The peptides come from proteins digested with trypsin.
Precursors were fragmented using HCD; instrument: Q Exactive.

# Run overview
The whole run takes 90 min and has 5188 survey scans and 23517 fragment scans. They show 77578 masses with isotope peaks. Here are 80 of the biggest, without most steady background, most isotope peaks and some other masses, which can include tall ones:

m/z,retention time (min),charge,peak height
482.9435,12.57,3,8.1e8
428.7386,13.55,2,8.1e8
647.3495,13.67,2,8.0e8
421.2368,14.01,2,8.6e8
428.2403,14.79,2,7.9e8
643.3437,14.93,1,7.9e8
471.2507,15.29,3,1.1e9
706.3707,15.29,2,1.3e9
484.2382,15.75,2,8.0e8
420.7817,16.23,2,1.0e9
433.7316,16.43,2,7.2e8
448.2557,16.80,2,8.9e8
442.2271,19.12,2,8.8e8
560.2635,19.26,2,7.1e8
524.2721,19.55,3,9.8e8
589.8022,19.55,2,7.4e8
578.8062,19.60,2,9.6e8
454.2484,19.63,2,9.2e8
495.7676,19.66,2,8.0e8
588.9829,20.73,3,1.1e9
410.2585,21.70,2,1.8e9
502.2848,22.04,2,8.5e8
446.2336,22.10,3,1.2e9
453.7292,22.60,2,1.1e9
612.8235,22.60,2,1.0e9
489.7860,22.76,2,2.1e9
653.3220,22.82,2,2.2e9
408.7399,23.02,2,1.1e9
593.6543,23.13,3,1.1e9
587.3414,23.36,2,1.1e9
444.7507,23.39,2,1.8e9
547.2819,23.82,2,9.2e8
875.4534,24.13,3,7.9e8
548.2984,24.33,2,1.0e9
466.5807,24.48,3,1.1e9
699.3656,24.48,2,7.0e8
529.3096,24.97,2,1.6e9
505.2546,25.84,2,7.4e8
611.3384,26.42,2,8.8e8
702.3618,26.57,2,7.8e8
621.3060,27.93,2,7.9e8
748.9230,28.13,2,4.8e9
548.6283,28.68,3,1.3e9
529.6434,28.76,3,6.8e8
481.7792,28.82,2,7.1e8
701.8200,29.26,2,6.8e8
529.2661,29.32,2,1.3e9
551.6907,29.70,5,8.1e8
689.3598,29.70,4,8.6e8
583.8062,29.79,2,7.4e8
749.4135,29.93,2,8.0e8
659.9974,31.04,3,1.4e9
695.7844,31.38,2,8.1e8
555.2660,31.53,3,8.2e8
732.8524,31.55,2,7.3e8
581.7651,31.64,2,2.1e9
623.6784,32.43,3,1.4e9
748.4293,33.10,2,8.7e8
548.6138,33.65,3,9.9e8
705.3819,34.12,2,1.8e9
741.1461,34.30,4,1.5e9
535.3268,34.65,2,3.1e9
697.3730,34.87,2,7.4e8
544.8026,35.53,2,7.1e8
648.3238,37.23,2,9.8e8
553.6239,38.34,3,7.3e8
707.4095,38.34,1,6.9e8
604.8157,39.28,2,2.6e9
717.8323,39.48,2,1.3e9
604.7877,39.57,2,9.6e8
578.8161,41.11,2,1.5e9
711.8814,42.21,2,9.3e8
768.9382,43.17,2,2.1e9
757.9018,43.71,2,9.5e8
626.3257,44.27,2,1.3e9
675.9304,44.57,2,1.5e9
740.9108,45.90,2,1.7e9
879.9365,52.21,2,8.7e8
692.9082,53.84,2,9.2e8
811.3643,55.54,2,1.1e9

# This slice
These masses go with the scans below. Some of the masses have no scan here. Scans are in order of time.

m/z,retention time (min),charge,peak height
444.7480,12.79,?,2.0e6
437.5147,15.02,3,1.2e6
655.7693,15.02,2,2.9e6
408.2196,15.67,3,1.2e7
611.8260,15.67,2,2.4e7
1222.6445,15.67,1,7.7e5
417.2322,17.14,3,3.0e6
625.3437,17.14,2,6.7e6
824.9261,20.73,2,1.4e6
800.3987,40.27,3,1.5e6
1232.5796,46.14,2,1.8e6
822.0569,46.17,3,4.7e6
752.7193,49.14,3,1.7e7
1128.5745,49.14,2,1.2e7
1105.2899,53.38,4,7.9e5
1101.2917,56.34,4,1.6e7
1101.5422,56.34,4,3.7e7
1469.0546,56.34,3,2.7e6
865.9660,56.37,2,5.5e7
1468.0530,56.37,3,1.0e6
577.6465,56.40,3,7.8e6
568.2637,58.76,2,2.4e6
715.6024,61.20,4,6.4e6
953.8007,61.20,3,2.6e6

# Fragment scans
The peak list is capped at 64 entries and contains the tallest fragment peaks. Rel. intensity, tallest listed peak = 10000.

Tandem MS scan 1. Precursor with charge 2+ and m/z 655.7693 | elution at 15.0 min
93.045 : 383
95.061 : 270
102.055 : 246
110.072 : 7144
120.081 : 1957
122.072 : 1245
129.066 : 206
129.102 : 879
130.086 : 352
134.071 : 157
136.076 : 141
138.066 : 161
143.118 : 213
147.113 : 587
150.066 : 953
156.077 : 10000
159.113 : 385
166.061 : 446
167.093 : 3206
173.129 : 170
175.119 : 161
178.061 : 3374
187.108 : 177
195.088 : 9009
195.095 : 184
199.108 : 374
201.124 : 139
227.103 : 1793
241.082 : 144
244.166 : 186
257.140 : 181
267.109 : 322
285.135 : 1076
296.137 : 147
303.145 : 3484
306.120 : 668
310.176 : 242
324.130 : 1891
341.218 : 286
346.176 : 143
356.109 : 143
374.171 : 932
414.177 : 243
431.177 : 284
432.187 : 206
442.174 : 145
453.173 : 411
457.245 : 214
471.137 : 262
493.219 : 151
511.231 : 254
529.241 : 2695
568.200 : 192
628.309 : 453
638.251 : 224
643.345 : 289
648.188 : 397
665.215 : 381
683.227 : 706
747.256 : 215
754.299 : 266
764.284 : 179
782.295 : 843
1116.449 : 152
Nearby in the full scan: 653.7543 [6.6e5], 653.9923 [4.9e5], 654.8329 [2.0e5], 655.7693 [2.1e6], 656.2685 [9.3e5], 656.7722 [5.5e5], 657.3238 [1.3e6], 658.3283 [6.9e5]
Ranking: {"GHEEDDVPEFH": "99%"}
Matched peaks: 156.077 y(1), 195.088 b(2), 110.072 imm H, 303.145 y(2), 167.093 a(2), 529.241 y(4), 120.081 imm F, 324.130 b(3), 227.103 internal-PE, 285.135 y(2)-H2O, 374.171 internal-PEF, 782.295 b(7), 683.227 b(6), 306.120 b(3)-H2O, 628.309 y(5), 453.173 b(4), 665.215 b(6)-H2O, 199.108 internal-PE-CO, 267.109 internal-HE, 754.299 a(7), 511.231 y(4)-H2O, 102.055 imm E, 414.177 y(3)-H2O, 432.187 y(3), 568.200 b(5), 764.284 b(7)-H2O, 138.066 y(1)-H2O, 1116.449 y(9), 296.137 a(3)

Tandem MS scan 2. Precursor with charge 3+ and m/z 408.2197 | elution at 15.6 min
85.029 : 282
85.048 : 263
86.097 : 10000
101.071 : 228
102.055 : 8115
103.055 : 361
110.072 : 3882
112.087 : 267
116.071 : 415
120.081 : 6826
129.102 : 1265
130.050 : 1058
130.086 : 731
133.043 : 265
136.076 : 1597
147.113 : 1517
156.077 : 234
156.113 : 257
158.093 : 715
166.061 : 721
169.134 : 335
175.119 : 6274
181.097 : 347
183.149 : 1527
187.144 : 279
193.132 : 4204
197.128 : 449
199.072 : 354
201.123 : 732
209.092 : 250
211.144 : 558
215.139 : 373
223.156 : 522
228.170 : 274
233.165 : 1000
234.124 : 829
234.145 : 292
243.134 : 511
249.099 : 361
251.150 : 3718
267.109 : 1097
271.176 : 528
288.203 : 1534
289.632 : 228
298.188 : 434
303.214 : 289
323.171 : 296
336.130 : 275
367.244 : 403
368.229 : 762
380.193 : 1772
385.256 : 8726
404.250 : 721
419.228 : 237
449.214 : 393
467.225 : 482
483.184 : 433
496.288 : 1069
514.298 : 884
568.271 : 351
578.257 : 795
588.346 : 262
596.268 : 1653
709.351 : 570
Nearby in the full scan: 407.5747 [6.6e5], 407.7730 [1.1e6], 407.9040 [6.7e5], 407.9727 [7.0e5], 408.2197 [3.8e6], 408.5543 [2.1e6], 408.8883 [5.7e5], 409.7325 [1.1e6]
Ranking: {"LHESELEPIR": "99%"}
Matched peaks: 86.097 imm L/I, 385.256 y(3), 102.055 imm E, 175.119 y(1), 193.132 y(3)^2, 110.072 imm H, 251.150 b(2), 380.193 b(3), 596.268 b(5), 288.203 y(2), 183.149 internal-PI-CO, 267.109 internal-HE, 496.288 y(4)-H2O, 514.298 y(4), 578.257 b(5)-H2O, 368.229 y(3)-NH3, 158.093 y(1)-NH3, 709.351 b(6), 211.144 internal-PI, 271.176 y(2)-NH3, 223.156 a(2), 243.134 internal-EL, 467.225 b(4), 483.184 internal-HESE, 367.244 y(3)-H2O, 449.214 b(4)-H2O, 215.139 internal-EL-CO, 249.099 internal-HE-H2O, 568.271 a(5), 112.087 imm R-NH3, 289.632 b(5)-H2O^2

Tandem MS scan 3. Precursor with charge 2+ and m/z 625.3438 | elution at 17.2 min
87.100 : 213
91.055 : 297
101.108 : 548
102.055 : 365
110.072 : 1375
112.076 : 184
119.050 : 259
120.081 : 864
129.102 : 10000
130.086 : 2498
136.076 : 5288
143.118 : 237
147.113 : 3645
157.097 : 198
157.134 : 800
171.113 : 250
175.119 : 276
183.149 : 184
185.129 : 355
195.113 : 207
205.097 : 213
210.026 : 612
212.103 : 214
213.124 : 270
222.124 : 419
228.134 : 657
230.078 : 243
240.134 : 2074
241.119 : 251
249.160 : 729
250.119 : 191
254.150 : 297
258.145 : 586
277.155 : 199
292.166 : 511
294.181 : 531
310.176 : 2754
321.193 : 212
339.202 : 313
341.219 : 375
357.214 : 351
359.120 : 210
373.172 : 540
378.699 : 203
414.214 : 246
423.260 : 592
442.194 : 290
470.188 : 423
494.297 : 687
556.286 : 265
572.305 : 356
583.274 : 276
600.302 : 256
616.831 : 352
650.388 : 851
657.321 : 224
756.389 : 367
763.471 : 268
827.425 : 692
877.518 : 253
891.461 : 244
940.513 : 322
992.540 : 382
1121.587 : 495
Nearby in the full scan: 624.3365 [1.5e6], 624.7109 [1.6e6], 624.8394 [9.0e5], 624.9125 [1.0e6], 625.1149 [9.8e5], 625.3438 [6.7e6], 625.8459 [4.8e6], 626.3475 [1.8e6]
Ranking: {"KEDNIGVALYK": "99%"}
Matched peaks: 129.102 y(1)-H2O, 136.076 imm Y, 147.113 y(1), 310.176 y(2), 130.086 y(1)-NH3, 240.134 b(2)-H2O, 650.388 y(6), 157.134 internal-AL-CO, 249.160 internal-LY-CO, 827.425 b(8), 494.297 y(4), 228.134 internal-NI, 423.260 y(3), 258.145 b(2), 101.108 a(1), 373.172 b(3), 292.166 y(2)-H2O, 1121.587 y(10), 470.188 b(4)-NH3, 992.540 y(9), 341.219 internal-IGVA, 756.389 b(7), 102.055 imm E, 572.305 a(5), 185.129 internal-AL, 616.831 p-NH3^2, 940.513 b(9), 583.274 b(5)-NH3, 763.471 y(7), 600.302 b(5), 877.518 y(8), 241.119 b(2)-NH3, 171.113 internal-IG, 414.214 b(8)^2, 230.078 internal-DN, 143.118 internal-IG-CO, 657.321 b(6), 359.120 internal-EDN, 378.699 b(7)^2, 277.155 internal-LY, 157.097 internal-GV

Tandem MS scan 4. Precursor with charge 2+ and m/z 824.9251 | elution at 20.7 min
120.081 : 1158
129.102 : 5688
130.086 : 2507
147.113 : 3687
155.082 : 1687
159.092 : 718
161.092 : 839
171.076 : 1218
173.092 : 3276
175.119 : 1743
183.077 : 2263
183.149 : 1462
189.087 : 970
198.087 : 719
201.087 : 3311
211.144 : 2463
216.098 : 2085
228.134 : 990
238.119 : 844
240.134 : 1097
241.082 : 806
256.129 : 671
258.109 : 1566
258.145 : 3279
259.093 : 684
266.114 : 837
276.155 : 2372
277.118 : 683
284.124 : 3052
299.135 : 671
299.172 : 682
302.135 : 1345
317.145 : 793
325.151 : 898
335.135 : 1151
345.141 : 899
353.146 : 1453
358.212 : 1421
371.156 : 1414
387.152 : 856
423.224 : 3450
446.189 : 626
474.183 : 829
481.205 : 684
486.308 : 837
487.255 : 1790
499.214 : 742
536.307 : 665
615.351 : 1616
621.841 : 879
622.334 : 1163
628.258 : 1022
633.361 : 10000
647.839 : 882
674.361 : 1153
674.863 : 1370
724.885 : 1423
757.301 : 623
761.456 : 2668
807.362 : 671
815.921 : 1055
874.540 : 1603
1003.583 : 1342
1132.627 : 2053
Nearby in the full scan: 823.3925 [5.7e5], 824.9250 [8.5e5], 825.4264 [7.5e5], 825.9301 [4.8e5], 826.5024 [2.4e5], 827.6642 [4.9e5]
Ranking: {"EATSQEELKPLFEK": "99%"}
Matched peaks: 633.361 y(5), 129.102 y(1)-H2O, 147.113 y(1), 423.224 y(3), 201.087 b(2), 258.145 y(2)-H2O, 173.092 a(2), 284.124 b(3)-H2O, 761.456 y(6), 130.086 y(1)-NH3, 211.144 internal-PL, 276.155 y(2), 183.077 b(2)-H2O, 216.098 internal-SQ, 1132.627 y(9), 487.255 internal-PLFE, 615.351 y(5)-H2O, 874.540 y(7), 258.109 internal-QE, 183.149 internal-PL-CO, 724.885 y(12)^2, 358.212 internal-PLF, 371.156 b(4)-H2O, 674.863 y(11)^2+i, 302.135 b(3), 1003.583 y(8), 171.076 internal-TS-H2O, 622.334 y(10)-NH3^2, 120.081 imm F, 674.361 y(11)^2, 815.921 p-H2O^2, 628.258 b(6)-H2O, 189.087 internal-TS, 345.141 internal-SQE, 621.841 y(10)-H2O^2, 387.152 internal-QEE, 161.092 internal-TS-CO, 486.308 internal-KPLF, 474.183 internal-SQEE, 241.082 internal-EE-H2O, 317.145 internal-TSQ, 499.214 b(5)-H2O, 198.087 internal-SQ-H2O, 259.093 internal-EE, 277.118 internal-FE, 299.135 internal-TSQ-H2O, 536.307 y(4), 446.189 internal-TSQE, 757.301 b(7)-H2O

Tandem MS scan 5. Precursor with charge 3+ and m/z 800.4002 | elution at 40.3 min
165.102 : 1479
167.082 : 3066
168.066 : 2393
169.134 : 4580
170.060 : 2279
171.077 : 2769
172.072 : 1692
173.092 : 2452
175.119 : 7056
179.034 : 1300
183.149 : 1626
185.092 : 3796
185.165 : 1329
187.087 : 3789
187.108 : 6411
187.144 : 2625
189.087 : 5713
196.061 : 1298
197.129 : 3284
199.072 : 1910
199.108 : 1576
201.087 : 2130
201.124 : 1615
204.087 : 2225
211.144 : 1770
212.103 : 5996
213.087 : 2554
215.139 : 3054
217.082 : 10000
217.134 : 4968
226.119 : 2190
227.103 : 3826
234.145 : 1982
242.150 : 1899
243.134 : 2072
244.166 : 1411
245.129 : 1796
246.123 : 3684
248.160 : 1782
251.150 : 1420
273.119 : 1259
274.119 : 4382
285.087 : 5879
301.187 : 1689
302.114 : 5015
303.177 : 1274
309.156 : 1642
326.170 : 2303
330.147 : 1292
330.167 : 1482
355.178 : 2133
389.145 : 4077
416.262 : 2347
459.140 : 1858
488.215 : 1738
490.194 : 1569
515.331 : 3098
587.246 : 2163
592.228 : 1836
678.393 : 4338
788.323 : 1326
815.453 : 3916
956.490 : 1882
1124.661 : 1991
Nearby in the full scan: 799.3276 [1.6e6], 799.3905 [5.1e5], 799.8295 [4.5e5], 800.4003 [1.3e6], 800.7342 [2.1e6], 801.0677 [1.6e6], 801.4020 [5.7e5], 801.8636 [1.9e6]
Ranking: {"VSWDPPNYDGGSPVLHYVLQR": "90%"}
Matched peaks: 175.119 y(1), 187.108 b(2), 678.393 y(5), 389.145 internal-SWD, 815.453 y(6), 515.331 y(4), 416.262 y(3), 587.246 internal-PPNYD, 355.178 b(3)-H2O, 1124.661 y(9), 956.490 y(17)^2, 488.215 b(4), 309.156 internal-PPN, 490.194 internal-PNYD, 303.177 y(2)

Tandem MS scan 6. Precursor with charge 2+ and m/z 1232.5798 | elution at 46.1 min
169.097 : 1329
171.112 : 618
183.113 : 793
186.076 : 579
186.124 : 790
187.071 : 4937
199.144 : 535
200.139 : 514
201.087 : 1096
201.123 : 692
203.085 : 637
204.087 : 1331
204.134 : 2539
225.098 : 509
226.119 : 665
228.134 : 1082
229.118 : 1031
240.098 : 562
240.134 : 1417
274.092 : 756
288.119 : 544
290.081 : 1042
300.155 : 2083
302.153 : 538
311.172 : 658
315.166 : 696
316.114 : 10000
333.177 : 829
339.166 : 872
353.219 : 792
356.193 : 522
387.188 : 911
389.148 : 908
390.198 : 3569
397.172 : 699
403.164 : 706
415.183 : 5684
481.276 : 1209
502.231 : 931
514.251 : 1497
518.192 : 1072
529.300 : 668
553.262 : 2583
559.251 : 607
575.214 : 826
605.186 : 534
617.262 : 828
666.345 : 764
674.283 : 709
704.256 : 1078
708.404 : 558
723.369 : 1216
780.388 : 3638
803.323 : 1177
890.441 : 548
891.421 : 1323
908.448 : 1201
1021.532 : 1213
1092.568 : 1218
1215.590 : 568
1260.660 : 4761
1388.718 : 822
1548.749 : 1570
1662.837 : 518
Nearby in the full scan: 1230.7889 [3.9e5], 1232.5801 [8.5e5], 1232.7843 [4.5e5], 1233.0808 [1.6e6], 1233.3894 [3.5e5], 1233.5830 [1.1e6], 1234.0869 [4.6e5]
Ranking: {"DAEVVCGELGCGAPAALQGGLYGEGK": "99%"}
Matched peaks: 316.114 b(3), 415.183 b(4), 187.071 b(2), 1260.660 y(13), 780.388 y(8), 390.198 y(4), 553.262 y(5), 204.134 y(2), 300.155 internal-AEV, 1548.749 y(17), 514.251 b(5), 240.134 internal-APA, 169.097 internal-AP, 891.421 y(9)-NH3, 1092.568 y(11), 723.369 y(7), 1021.532 y(10), 481.276 internal-PAALQ, 908.448 y(9), 803.323 b(8), 201.087 internal-AE, 228.134 internal-GGL, 290.081 internal-CGE, 229.118 internal-EV, 387.188 a(4), 389.148 internal-VCGE, 333.177 y(3), 617.262 b(6), 1388.718 y(15), 353.219 internal-PAAL, 186.124 y(2)-H2O, 666.345 y(6), 674.283 b(7), 403.164 internal-CGEL, 397.172 b(4)-H2O, 315.166 y(3)-H2O, 201.123 internal-EV-CO, 226.119 internal-GAP, 311.172 internal-APAA, 203.085 internal-VC, 171.112 internal-LG, 890.441 y(9)-H2O, 288.119 a(3), 302.153 internal-VVC, 199.144 internal-VV, 356.193 internal-LQGG

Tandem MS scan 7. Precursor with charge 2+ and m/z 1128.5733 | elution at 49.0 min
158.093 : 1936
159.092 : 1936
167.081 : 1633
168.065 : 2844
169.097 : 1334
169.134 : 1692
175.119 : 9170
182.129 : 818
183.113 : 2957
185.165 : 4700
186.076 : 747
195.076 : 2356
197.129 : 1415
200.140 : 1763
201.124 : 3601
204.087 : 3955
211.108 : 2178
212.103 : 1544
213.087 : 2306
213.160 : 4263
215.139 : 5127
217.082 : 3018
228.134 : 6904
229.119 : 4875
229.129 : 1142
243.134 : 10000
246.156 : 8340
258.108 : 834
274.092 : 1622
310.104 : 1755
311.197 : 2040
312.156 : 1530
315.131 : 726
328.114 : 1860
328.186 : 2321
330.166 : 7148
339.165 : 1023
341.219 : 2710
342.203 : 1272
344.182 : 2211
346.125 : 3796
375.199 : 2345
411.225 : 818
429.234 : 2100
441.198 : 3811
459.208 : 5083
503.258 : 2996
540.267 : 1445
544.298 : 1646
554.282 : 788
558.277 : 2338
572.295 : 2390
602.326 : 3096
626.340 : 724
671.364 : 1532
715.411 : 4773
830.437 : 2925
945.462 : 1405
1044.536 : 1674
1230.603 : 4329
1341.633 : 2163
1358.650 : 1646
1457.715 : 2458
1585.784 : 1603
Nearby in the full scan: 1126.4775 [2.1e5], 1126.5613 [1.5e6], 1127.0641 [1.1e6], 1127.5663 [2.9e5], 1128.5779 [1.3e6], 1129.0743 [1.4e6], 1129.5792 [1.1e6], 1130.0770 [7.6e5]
Ranking: {"LETDLVQVQGEVDDIVQEAR": "99%"}
Matched peaks: 243.134 b(2), 175.119 y(1), 246.156 y(2), 330.166 internal-TDL, 228.134 internal-VQ, 215.139 a(2), 459.208 b(4), 229.119 internal-DL, 715.411 y(6), 185.165 internal-LV-CO, 1230.603 y(11), 213.160 internal-LV, 441.198 b(4)-H2O, 346.125 internal-ETD, 201.124 internal-DL-CO, 602.326 y(5), 217.082 internal-TD, 503.258 y(4), 830.437 y(7), 341.219 internal-LVQ, 1457.715 y(13), 572.295 b(5), 375.199 y(3), 328.186 internal-DLV, 344.182 b(3), 1341.633 y(12)-NH3, 429.234 internal-TDLV, 158.093 y(1)-NH3, 328.114 internal-ETD-H2O, 200.140 internal-VQ-CO, 1044.536 y(9), 544.298 a(5), 1358.650 y(12), 1585.784 y(14), 671.364 b(6), 312.156 internal-TDL-H2O, 945.462 y(8), 229.129 y(2)-NH3, 258.108 internal-QE, 554.282 b(5)-H2O, 315.131 internal-QGE

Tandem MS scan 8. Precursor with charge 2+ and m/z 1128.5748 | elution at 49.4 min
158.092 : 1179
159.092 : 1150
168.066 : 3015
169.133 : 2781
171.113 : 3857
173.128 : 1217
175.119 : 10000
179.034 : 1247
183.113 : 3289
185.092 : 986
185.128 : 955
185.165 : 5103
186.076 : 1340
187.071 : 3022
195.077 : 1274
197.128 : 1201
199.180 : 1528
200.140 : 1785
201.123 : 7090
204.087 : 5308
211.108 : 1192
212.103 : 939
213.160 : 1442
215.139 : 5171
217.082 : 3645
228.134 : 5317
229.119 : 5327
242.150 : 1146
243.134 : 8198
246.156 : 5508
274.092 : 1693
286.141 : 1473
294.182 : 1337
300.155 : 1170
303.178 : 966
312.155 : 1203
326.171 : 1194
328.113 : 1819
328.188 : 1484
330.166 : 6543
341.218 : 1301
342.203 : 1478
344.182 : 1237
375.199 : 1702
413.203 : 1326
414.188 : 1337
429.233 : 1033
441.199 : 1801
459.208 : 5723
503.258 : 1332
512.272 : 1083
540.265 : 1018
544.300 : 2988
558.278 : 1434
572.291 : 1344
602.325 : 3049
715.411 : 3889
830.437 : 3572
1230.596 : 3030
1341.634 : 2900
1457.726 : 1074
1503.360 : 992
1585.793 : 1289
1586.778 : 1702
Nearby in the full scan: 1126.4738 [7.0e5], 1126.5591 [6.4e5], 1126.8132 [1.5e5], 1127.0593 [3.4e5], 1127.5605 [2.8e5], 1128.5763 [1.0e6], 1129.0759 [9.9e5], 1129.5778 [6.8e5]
Same precursor as scan 7 and at about the same time. Recurring here: scan 7's y(3), y(4), y(5), y(6), y(7), y(11), y(13) and y(14).
Ranking: {"LETDLVQVQGEVDDIVQEAR": "99%"}
Matched peaks: 175.119 y(1), 243.134 b(2), 330.166 internal-TDL, 459.208 b(4), 246.156 y(2), 215.139 a(2), 715.411 y(6), 830.437 y(7), 602.325 y(5), 1230.596 y(11), 544.300 a(5), 1341.634 y(12)-NH3, 441.199 b(4)-H2O, 375.199 y(3), 328.188 internal-DLV, 286.141 internal-GEV, 572.291 b(5), 503.258 y(4), 341.218 internal-LVQ, 1585.793 y(14), 344.182 b(3), 312.155 internal-TDL-H2O, 326.171 b(3)-H2O, 158.092 y(1)-NH3, 1457.726 y(13), 429.233 internal-TDLV

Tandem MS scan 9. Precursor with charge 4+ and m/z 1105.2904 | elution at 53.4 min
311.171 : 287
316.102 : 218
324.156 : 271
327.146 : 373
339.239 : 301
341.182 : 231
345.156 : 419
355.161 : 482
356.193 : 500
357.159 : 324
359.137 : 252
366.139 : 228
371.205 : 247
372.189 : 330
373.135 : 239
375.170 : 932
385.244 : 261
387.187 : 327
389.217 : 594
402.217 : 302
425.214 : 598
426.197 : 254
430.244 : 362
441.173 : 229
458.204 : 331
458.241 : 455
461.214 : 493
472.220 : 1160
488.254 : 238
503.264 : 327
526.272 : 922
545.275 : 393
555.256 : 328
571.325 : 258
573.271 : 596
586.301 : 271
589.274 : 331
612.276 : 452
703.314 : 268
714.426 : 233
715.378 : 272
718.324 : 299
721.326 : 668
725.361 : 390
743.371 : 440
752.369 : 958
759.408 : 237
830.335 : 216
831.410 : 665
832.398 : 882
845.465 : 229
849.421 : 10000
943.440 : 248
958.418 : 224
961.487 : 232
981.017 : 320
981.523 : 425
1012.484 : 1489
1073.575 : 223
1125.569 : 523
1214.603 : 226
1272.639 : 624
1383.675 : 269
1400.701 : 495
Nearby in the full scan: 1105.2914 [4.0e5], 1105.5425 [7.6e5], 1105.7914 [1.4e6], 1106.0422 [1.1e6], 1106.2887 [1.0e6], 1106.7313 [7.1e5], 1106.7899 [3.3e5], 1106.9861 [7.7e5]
Ranking: {"DGIWTGLITC[Carbamidomethyl]LKPC[Carbamidomethyl]TVDEQLM[Oxidation]NTQNIQFLYPPEHQNK": "90%"}
Matched peaks: 849.421 y(7), 1012.484 y(8), 472.220 b(4), 752.369 y(6), 375.170 internal-ITC[Carbamidomethyl], 526.272 y(4), 832.398 y(7)-NH3, 831.410 y(7)-H2O, 1272.639 y(10), 425.214 y(7)^2, 573.271 b(5), 389.217 y(3), 1125.569 y(9), 356.193 internal-QNI, 1400.701 y(11), 461.214 internal-PPEH, 458.241 internal-GIWT, 612.276 b(6)-H2O, 743.371 b(7), 345.156 internal-WTG, 545.275 a(5), 725.361 b(7)-H2O, 327.146 internal-WTG-H2O, 589.274 internal-PPEHQ, 458.204 internal-PC[Carbamidomethyl]TV, 372.189 y(3)-NH3, 555.256 b(5)-H2O, 503.264 internal-TC[Carbamidomethyl]LK, 357.159 internal-ITC[Carbamidomethyl]-H2O, 402.217 internal-C[Carbamidomethyl]LK, 339.239 internal-LKP, 715.378 a(7), 324.156 internal-PPE, 1383.675 y(11)-NH3, 703.314 internal-PPEHQN, 385.244 internal-TGLI, 359.137 internal-PC[Carbamidomethyl]T, 371.205 y(3)-H2O, 373.135 internal-DEQ, 488.254 internal-LITC[Carbamidomethyl]

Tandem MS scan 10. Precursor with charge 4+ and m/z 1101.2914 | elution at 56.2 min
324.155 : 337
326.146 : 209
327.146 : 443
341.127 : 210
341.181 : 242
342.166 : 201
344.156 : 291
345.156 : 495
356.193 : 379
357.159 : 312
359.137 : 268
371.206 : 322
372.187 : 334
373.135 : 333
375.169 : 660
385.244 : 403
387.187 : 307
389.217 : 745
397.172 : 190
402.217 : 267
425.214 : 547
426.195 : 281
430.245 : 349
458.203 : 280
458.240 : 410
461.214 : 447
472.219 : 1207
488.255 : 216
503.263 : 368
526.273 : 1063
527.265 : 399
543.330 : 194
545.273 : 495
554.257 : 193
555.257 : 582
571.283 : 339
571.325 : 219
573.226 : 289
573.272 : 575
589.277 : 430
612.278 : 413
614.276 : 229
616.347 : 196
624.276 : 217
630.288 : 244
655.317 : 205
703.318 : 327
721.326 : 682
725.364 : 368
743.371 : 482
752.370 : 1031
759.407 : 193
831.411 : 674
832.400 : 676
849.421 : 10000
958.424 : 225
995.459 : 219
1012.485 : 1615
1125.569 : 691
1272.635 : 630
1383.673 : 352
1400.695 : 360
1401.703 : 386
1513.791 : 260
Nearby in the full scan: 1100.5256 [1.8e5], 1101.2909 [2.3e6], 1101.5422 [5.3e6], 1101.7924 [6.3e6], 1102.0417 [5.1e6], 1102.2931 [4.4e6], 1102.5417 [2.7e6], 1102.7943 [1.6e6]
Against scan 9, the neutral mass is about 16.00 Da lighter. Shared peaks include that scan's y(4), y(6), y(7), y(7)^2, y(8), y(9), y(10) and y(11).
Ranking: {"DGIWTGLITC[Carbamidomethyl]LKPC[Carbamidomethyl]TVDEQLMNTQNIQFLYPPEHQNK": "90%"}
Matched peaks: 849.421 y(7), 1012.485 y(8), 472.219 b(4), 526.273 y(4), 752.370 y(6), 389.217 y(3), 1125.569 y(9), 832.400 y(7)-NH3, 831.411 y(7)-H2O, 375.169 internal-ITC[Carbamidomethyl], 1272.635 y(10), 555.257 b(5)-H2O, 573.272 b(5), 425.214 y(7)^2, 345.156 internal-WTG, 545.273 a(5), 743.371 b(7), 461.214 internal-PPEH, 327.146 internal-WTG-H2O, 589.277 internal-PPEHQ, 612.278 b(6)-H2O, 458.240 internal-GIWT, 385.244 internal-TGLI, 1401.703 y(11)+i, 356.193 internal-QNI, 503.263 internal-TC[Carbamidomethyl]LK, 725.364 b(7)-H2O, 1400.695 y(11), 1383.673 y(11)-NH3, 324.155 internal-PPE, 372.187 y(3)-NH3, 373.135 internal-DEQ, 703.318 internal-PPEHQN, 371.206 y(3)-H2O, 357.159 internal-ITC[Carbamidomethyl]-H2O, 344.156 internal-NTQ, 458.203 internal-PC[Carbamidomethyl]TV, 359.137 internal-PC[Carbamidomethyl]T, 402.217 internal-C[Carbamidomethyl]LK, 1513.791 y(12), 630.288 b(6), 995.459 y(8)-NH3, 488.255 internal-LITC[Carbamidomethyl], 341.127 internal-PC[Carbamidomethyl]T-H2O, 326.146 internal-NTQ-H2O, 655.317 y(5)

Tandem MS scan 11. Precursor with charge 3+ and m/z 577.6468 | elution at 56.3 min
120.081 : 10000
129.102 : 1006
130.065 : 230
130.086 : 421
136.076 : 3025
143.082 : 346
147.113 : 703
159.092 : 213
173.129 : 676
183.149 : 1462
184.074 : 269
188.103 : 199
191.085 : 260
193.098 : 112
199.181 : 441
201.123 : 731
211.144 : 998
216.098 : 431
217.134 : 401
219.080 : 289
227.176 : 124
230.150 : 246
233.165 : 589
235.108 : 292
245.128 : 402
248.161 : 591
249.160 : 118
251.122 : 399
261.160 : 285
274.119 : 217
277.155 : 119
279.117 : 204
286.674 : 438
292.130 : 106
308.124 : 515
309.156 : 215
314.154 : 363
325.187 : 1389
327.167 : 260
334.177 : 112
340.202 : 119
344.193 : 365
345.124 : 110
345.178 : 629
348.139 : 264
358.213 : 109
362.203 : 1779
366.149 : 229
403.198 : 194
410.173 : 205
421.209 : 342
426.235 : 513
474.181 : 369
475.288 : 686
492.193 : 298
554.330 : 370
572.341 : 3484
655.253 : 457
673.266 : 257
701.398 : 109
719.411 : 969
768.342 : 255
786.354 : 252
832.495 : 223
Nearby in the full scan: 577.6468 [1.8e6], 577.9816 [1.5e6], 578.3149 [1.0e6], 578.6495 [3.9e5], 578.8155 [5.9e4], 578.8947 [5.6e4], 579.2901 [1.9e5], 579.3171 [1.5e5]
Ranking: {"ISMFSGYLLFPINTK": "99%"}
Matched peaks: 120.081 imm F, 572.341 y(5), 136.076 imm Y, 362.203 y(3), 183.149 internal-PI-CO, 325.187 internal-PIN, 129.102 y(1)-H2O, 211.144 internal-PI, 719.411 y(6), 201.123 b(2), 147.113 y(1), 475.288 y(4), 173.129 a(2), 345.178 y(3)-NH3, 248.161 y(2), 233.165 internal-LF-CO, 308.124 internal-SGY, 426.235 internal-PINT, 199.181 internal-LL-CO, 286.674 y(5)^2, 216.098 internal-NT, 130.086 y(1)-NH3, 245.128 internal-FP, 217.134 internal-FP-CO, 251.122 internal-MF-CO, 554.330 y(5)-H2O, 344.193 y(3)-H2O, 314.154 b(3)-H2O, 421.209 internal-SGYL, 235.108 internal-FS, 219.080 internal-SM, 261.160 internal-LF, 348.139 internal-SMF-H2O, 191.085 internal-SM-CO, 768.342 b(7)-H2O, 786.354 b(7), 230.150 y(2)-H2O, 366.149 internal-SMF, 832.495 y(7), 274.119 internal-FSG-H2O, 279.117 internal-MF, 188.103 internal-NT-CO, 227.176 internal-LL, 277.155 internal-YL, 249.160 internal-YL-CO, 334.177 internal-GYL, 701.398 y(6)-H2O, 358.213 internal-LFP, 292.130 internal-FSG

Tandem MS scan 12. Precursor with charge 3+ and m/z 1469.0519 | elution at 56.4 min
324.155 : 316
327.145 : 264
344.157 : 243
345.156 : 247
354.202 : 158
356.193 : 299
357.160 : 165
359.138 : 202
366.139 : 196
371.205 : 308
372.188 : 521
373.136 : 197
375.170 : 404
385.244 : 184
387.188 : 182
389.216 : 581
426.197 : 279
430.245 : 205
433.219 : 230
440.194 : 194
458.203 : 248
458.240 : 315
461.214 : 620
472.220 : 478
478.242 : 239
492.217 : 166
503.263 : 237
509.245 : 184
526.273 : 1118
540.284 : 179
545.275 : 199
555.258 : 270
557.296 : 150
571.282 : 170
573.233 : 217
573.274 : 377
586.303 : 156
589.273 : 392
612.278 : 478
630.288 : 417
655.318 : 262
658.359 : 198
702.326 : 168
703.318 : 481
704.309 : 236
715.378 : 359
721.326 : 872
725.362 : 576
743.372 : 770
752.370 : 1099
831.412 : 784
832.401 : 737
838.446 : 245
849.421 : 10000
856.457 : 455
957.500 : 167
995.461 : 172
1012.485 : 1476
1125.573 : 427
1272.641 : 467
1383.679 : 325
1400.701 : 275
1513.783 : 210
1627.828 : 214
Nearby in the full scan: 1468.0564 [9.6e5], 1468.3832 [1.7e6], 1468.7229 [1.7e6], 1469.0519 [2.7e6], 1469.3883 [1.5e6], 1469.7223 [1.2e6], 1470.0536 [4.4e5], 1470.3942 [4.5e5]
Ranking: {"DGIWTGLITC[Carbamidomethyl]LKPC[Carbamidomethyl]TVDEQLMNTQNIQFLYPPEHQNK at M+3": "60%", "DGIWTGLITC[Carbamidomethyl]LKPC[Carbamidomethyl]TVDEQLMN[Deamidated]TQNIQFLYPPEHQNK at M+2": "15%", "DGIWTGLITC[Carbamidomethyl]LKPC[Carbamidomethyl]TVDEQ[Deamidated]LMNTQNIQFLYPPEHQNK at M+2": "5%"}
Deamidation and a 13C precursor both add about 1 Da.
Matched peaks for the leading candidate: 849.421 y(7), 1012.485 y(8), 526.273 y(4), 752.370 y(6), 831.412 y(7)-H2O, 743.372 b(7), 832.401 y(7)-NH3, 461.214 internal-PPEH, 389.216 y(3), 725.362 b(7)-H2O, 372.188 y(3)-NH3, 703.318 internal-PPEHQN, 472.220 b(4), 612.278 b(6)-H2O, 1272.641 y(10), 856.457 b(8), 1125.573 y(9), 630.288 b(6), 375.170 internal-ITC[Carbamidomethyl], 589.273 internal-PPEHQ, 573.274 b(5), 715.378 a(7), 1383.679 y(11)-NH3, 324.155 internal-PPE, 458.240 internal-GIWT, 371.205 y(3)-H2O, 356.193 internal-QNI, 1400.701 y(11), 555.258 b(5)-H2O, 327.145 internal-WTG-H2O, 655.318 y(5), 458.203 internal-NTQN, 345.156 internal-WTG, 838.446 b(8)-H2O, 344.157 internal-NTQ, 503.263 internal-TC[Carbamidomethyl]LK, 573.233 internal-PC[Carbamidomethyl]TVD, 1627.828 y(13), 1513.783 y(12), 359.138 internal-PC[Carbamidomethyl]T, 545.275 a(5), 373.136 internal-DEQ, 385.244 internal-TGLI, 509.245 y(4)-NH3, 995.461 y(8)-NH3, 957.500 b(9), 357.160 internal-ITC[Carbamidomethyl]-H2O

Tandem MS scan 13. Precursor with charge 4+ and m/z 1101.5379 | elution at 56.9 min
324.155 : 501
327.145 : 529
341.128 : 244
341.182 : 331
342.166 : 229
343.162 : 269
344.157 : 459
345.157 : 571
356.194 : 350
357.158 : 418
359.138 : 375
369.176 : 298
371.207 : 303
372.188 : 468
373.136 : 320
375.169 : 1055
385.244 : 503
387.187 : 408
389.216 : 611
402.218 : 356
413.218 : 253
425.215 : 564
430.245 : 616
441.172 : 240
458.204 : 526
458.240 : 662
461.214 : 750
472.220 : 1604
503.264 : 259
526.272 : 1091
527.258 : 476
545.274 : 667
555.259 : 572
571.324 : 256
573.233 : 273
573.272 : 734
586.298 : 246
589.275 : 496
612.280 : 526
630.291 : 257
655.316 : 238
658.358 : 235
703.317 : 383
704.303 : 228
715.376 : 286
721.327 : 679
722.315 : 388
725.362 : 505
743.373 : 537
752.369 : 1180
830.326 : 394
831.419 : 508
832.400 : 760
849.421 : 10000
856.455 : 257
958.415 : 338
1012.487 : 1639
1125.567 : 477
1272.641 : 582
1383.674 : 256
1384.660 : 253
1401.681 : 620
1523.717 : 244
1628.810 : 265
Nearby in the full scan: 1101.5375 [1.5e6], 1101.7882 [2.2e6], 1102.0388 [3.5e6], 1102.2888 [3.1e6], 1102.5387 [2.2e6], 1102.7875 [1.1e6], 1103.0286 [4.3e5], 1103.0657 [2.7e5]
Compared with scan 10, this peptide measures about 0.99 Da heavier. Recurring here: scan 10's y(4), y(5), y(6), y(7), y(7)^2, y(8), y(9) and y(10). Moved by the same mass: scan 10's y(11) to 1401.681.
Ranking: {"DGIWTGLITC[Carbamidomethyl]LKPC[Carbamidomethyl]TVDEQLMNTQNIQ[Deamidated]FLYPPEHQNK": "85%"}
Matched peaks: 849.421 y(7), 1012.487 y(8), 472.220 b(4), 752.369 y(6), 526.272 y(4), 375.169 internal-ITC[Carbamidomethyl], 832.400 y(7)-NH3, 461.214 internal-PPEH, 573.272 b(5), 545.274 a(5), 458.240 internal-GIWT, 1401.681 y(11), 389.216 y(3), 1272.641 y(10), 555.259 b(5)-H2O, 345.157 internal-WTG, 425.215 y(7)^2, 743.373 b(7), 327.145 internal-WTG-H2O, 612.280 b(6)-H2O, 458.204 internal-PC[Carbamidomethyl]TV, 831.419 y(7)-H2O, 725.362 b(7)-H2O, 385.244 internal-TGLI, 324.155 internal-PPE, 589.275 internal-PPEHQ, 1125.567 y(9), 372.188 y(3)-NH3, 344.157 internal-NTQ, 357.158 internal-ITC[Carbamidomethyl]-H2O, 703.317 internal-PPEHQN, 359.138 internal-PC[Carbamidomethyl]T, 402.218 internal-C[Carbamidomethyl]LK, 356.194 internal-QNI, 373.136 internal-DEQ, 371.207 y(3)-H2O, 715.376 a(7), 573.233 internal-PC[Carbamidomethyl]TVD, 1628.810 y(13), 503.264 internal-TC[Carbamidomethyl]LK, 630.291 b(6), 856.455 b(8), 1383.674 y(11)-H2O, 1384.660 y(11)-NH3, 586.298 y(14)^3, 341.128 internal-PC[Carbamidomethyl]T-H2O, 655.316 y(5)

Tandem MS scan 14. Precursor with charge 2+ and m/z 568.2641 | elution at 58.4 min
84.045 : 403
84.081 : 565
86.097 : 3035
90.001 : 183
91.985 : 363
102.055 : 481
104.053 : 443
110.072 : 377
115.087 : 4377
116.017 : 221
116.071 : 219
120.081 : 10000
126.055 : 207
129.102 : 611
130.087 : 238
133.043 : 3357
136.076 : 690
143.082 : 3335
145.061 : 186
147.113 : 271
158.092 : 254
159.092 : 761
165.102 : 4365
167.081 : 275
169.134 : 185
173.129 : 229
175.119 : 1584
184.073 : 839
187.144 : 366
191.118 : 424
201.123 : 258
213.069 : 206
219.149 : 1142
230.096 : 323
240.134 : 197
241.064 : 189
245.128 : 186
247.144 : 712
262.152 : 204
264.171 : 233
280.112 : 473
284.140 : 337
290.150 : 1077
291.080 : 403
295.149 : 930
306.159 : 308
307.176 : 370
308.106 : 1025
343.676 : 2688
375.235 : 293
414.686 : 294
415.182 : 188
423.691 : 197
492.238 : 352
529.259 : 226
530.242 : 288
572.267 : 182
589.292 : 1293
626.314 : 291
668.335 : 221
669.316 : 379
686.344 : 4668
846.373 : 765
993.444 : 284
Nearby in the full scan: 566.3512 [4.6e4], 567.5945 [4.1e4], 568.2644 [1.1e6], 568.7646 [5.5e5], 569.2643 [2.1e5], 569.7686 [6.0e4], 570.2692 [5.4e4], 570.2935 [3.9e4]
Ranking: {"[Carbamyl]-VFC[Carbamidomethyl]PPWMR": "90%"}
Matched peaks: 120.081 imm F, 686.344 y(5), 115.087 a(1), 133.043 imm C(cam), 143.082 b(1), 343.676 y(5)^2, 175.119 y(1), 589.292 y(4), 290.150 b(2), 308.106 internal-FC[Carbamidomethyl], 295.149 y(4)^2, 846.373 y(6), 159.092 imm W, 280.112 internal-FC[Carbamidomethyl]-CO, 104.053 imm M, 669.316 y(5)-NH3, 492.238 y(3), 284.140 internal-PW, 306.159 y(2), 993.444 y(7), 158.092 y(1)-NH3, 262.152 a(2), 423.691 y(6)^2, 415.182 y(6)-NH3^2, 572.267 y(4)-NH3

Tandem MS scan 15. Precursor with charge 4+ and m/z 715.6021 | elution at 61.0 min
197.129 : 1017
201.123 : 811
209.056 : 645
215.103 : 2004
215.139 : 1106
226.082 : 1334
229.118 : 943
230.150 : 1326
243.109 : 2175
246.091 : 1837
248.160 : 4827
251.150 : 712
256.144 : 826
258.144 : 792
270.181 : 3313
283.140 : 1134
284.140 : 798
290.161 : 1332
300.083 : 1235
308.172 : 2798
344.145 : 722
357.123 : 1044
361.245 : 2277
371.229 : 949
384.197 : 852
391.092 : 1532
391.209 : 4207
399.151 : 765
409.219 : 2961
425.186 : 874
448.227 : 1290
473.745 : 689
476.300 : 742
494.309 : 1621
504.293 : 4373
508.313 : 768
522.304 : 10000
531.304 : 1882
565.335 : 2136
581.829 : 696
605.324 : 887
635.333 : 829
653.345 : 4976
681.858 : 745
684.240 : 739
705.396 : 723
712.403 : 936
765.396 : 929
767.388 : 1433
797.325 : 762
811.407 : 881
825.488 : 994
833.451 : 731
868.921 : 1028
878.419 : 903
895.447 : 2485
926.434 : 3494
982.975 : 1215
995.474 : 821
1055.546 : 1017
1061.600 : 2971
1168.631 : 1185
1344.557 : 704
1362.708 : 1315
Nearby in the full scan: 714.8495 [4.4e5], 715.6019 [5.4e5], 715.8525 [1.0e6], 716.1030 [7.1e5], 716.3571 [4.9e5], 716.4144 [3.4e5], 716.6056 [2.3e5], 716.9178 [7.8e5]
Ranking: {"HGITIMNQIDDC[Carbamidomethyl]VGHLDDLFGFLTK": "99%"}
Matched peaks: 522.304 b(5), 653.345 b(6), 248.160 y(2), 504.293 b(5)-H2O, 391.209 b(4)-H2O, 926.434 y(16)^2, 409.219 b(4), 308.172 b(3), 895.447 b(8), 361.245 y(3), 243.109 internal-NQ, 565.335 y(5), 246.091 internal-MN, 494.309 a(5), 391.092 internal-DDC[Carbamidomethyl], 767.388 b(7), 290.161 b(3)-H2O, 230.150 y(2)-H2O, 1362.708 y(12), 448.227 b(8)^2, 982.975 y(17)^2, 1168.631 y(10), 215.139 internal-IT, 868.921 y(15)^2, 197.129 internal-IT-H2O, 1055.546 y(9), 825.488 y(7), 229.118 internal-ID, 712.403 y(6), 878.419 b(8)-NH3, 811.407 y(14)^2, 384.197 b(7)^2, 635.333 b(6)-H2O, 201.123 internal-ID-CO, 508.313 y(4), 681.858 y(12)^2, 344.145 internal-IDD, 251.150 internal-HL

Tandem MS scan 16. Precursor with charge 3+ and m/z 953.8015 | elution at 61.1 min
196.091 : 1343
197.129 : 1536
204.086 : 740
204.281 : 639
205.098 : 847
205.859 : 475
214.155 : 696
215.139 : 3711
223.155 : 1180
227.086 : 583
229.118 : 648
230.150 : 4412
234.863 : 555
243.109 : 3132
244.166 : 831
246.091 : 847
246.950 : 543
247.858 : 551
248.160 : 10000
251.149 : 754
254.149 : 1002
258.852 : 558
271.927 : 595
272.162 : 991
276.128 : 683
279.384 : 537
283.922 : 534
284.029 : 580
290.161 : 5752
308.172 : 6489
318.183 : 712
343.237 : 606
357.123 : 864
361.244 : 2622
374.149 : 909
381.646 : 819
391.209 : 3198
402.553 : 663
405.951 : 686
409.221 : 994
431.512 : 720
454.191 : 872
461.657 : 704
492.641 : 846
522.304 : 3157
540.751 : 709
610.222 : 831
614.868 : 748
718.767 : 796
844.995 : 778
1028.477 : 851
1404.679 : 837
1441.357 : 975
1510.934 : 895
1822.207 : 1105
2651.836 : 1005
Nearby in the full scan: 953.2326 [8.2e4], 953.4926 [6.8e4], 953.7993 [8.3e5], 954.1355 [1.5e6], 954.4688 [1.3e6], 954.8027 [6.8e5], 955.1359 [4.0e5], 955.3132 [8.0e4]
The same neutral mass as scan 15, at another charge and at about the same time. The peaks in common include scan 15's b(3), b(4), b(5), y(2) and y(3).
Ranking: {"HGITIMNQIDDC[Carbamidomethyl]VGHLDDLFGFLTK": "60%"}
Matched peaks: 248.160 y(2), 308.172 b(3), 290.161 b(3)-H2O, 230.150 y(2)-H2O, 215.139 internal-IT, 391.209 b(4)-H2O, 522.304 b(5), 243.109 internal-NQ, 361.244 y(3), 197.129 internal-IT-H2O, 223.155 internal-HL-CO, 254.149 internal-GIT-H2O, 409.221 b(4), 272.162 internal-GIT, 374.149 internal-MNQ, 205.098 internal-FG, 246.091 internal-MN, 251.149 internal-HL, 318.183 internal-LFG, 229.118 internal-ID, 343.237 y(3)-H2O

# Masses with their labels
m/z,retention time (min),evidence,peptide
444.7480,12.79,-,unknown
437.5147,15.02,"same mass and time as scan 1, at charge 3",GHEEDDVPEFH
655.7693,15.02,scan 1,GHEEDDVPEFH
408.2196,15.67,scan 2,LHESELEPIR
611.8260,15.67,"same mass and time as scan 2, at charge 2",LHESELEPIR
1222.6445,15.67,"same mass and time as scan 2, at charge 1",LHESELEPIR
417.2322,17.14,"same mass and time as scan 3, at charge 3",KEDNIGVALYK
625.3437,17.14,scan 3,KEDNIGVALYK
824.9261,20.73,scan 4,EATSQEELKPLFEK
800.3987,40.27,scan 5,VSWDPPNYDGGSPVLHYVLQR
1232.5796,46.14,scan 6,DAEVVCGELGCGAPAALQGGLYGEGK
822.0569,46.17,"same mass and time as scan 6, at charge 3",DAEVVCGELGCGAPAALQGGLYGEGK
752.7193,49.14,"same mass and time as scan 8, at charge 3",LETDLVQVQGEVDDIVQEAR
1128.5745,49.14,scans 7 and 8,LETDLVQVQGEVDDIVQEAR
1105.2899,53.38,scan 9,DGIWTGLITC[Carbamidomethyl]LKPC[Carbamidomethyl]TVDEQLM[Oxidation]NTQNIQFLYPPEHQNK
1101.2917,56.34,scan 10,DGIWTGLITC[Carbamidomethyl]LKPC[Carbamidomethyl]TVDEQLMNTQNIQFLYPPEHQNK
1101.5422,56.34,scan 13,DGIWTGLITC[Carbamidomethyl]LKPC[Carbamidomethyl]TVDEQLMNTQNIQ[Deamidated]FLYPPEHQNK
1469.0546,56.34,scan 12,DGIWTGLITC[Carbamidomethyl]LKPC[Carbamidomethyl]TVDEQLMNTQNIQFLYPPEHQNK at M+3 (uncertain)
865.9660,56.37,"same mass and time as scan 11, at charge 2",ISMFSGYLLFPINTK
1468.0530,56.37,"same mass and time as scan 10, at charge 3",DGIWTGLITC[Carbamidomethyl]LKPC[Carbamidomethyl]TVDEQLMNTQNIQFLYPPEHQNK
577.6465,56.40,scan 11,ISMFSGYLLFPINTK
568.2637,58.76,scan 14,[Carbamyl]-VFC[Carbamidomethyl]PPWMR
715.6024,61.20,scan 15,HGITIMNQIDDC[Carbamidomethyl]VGHLDDLFGFLTK
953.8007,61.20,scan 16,HGITIMNQIDDC[Carbamidomethyl]VGHLDDLFGFLTK (uncertain)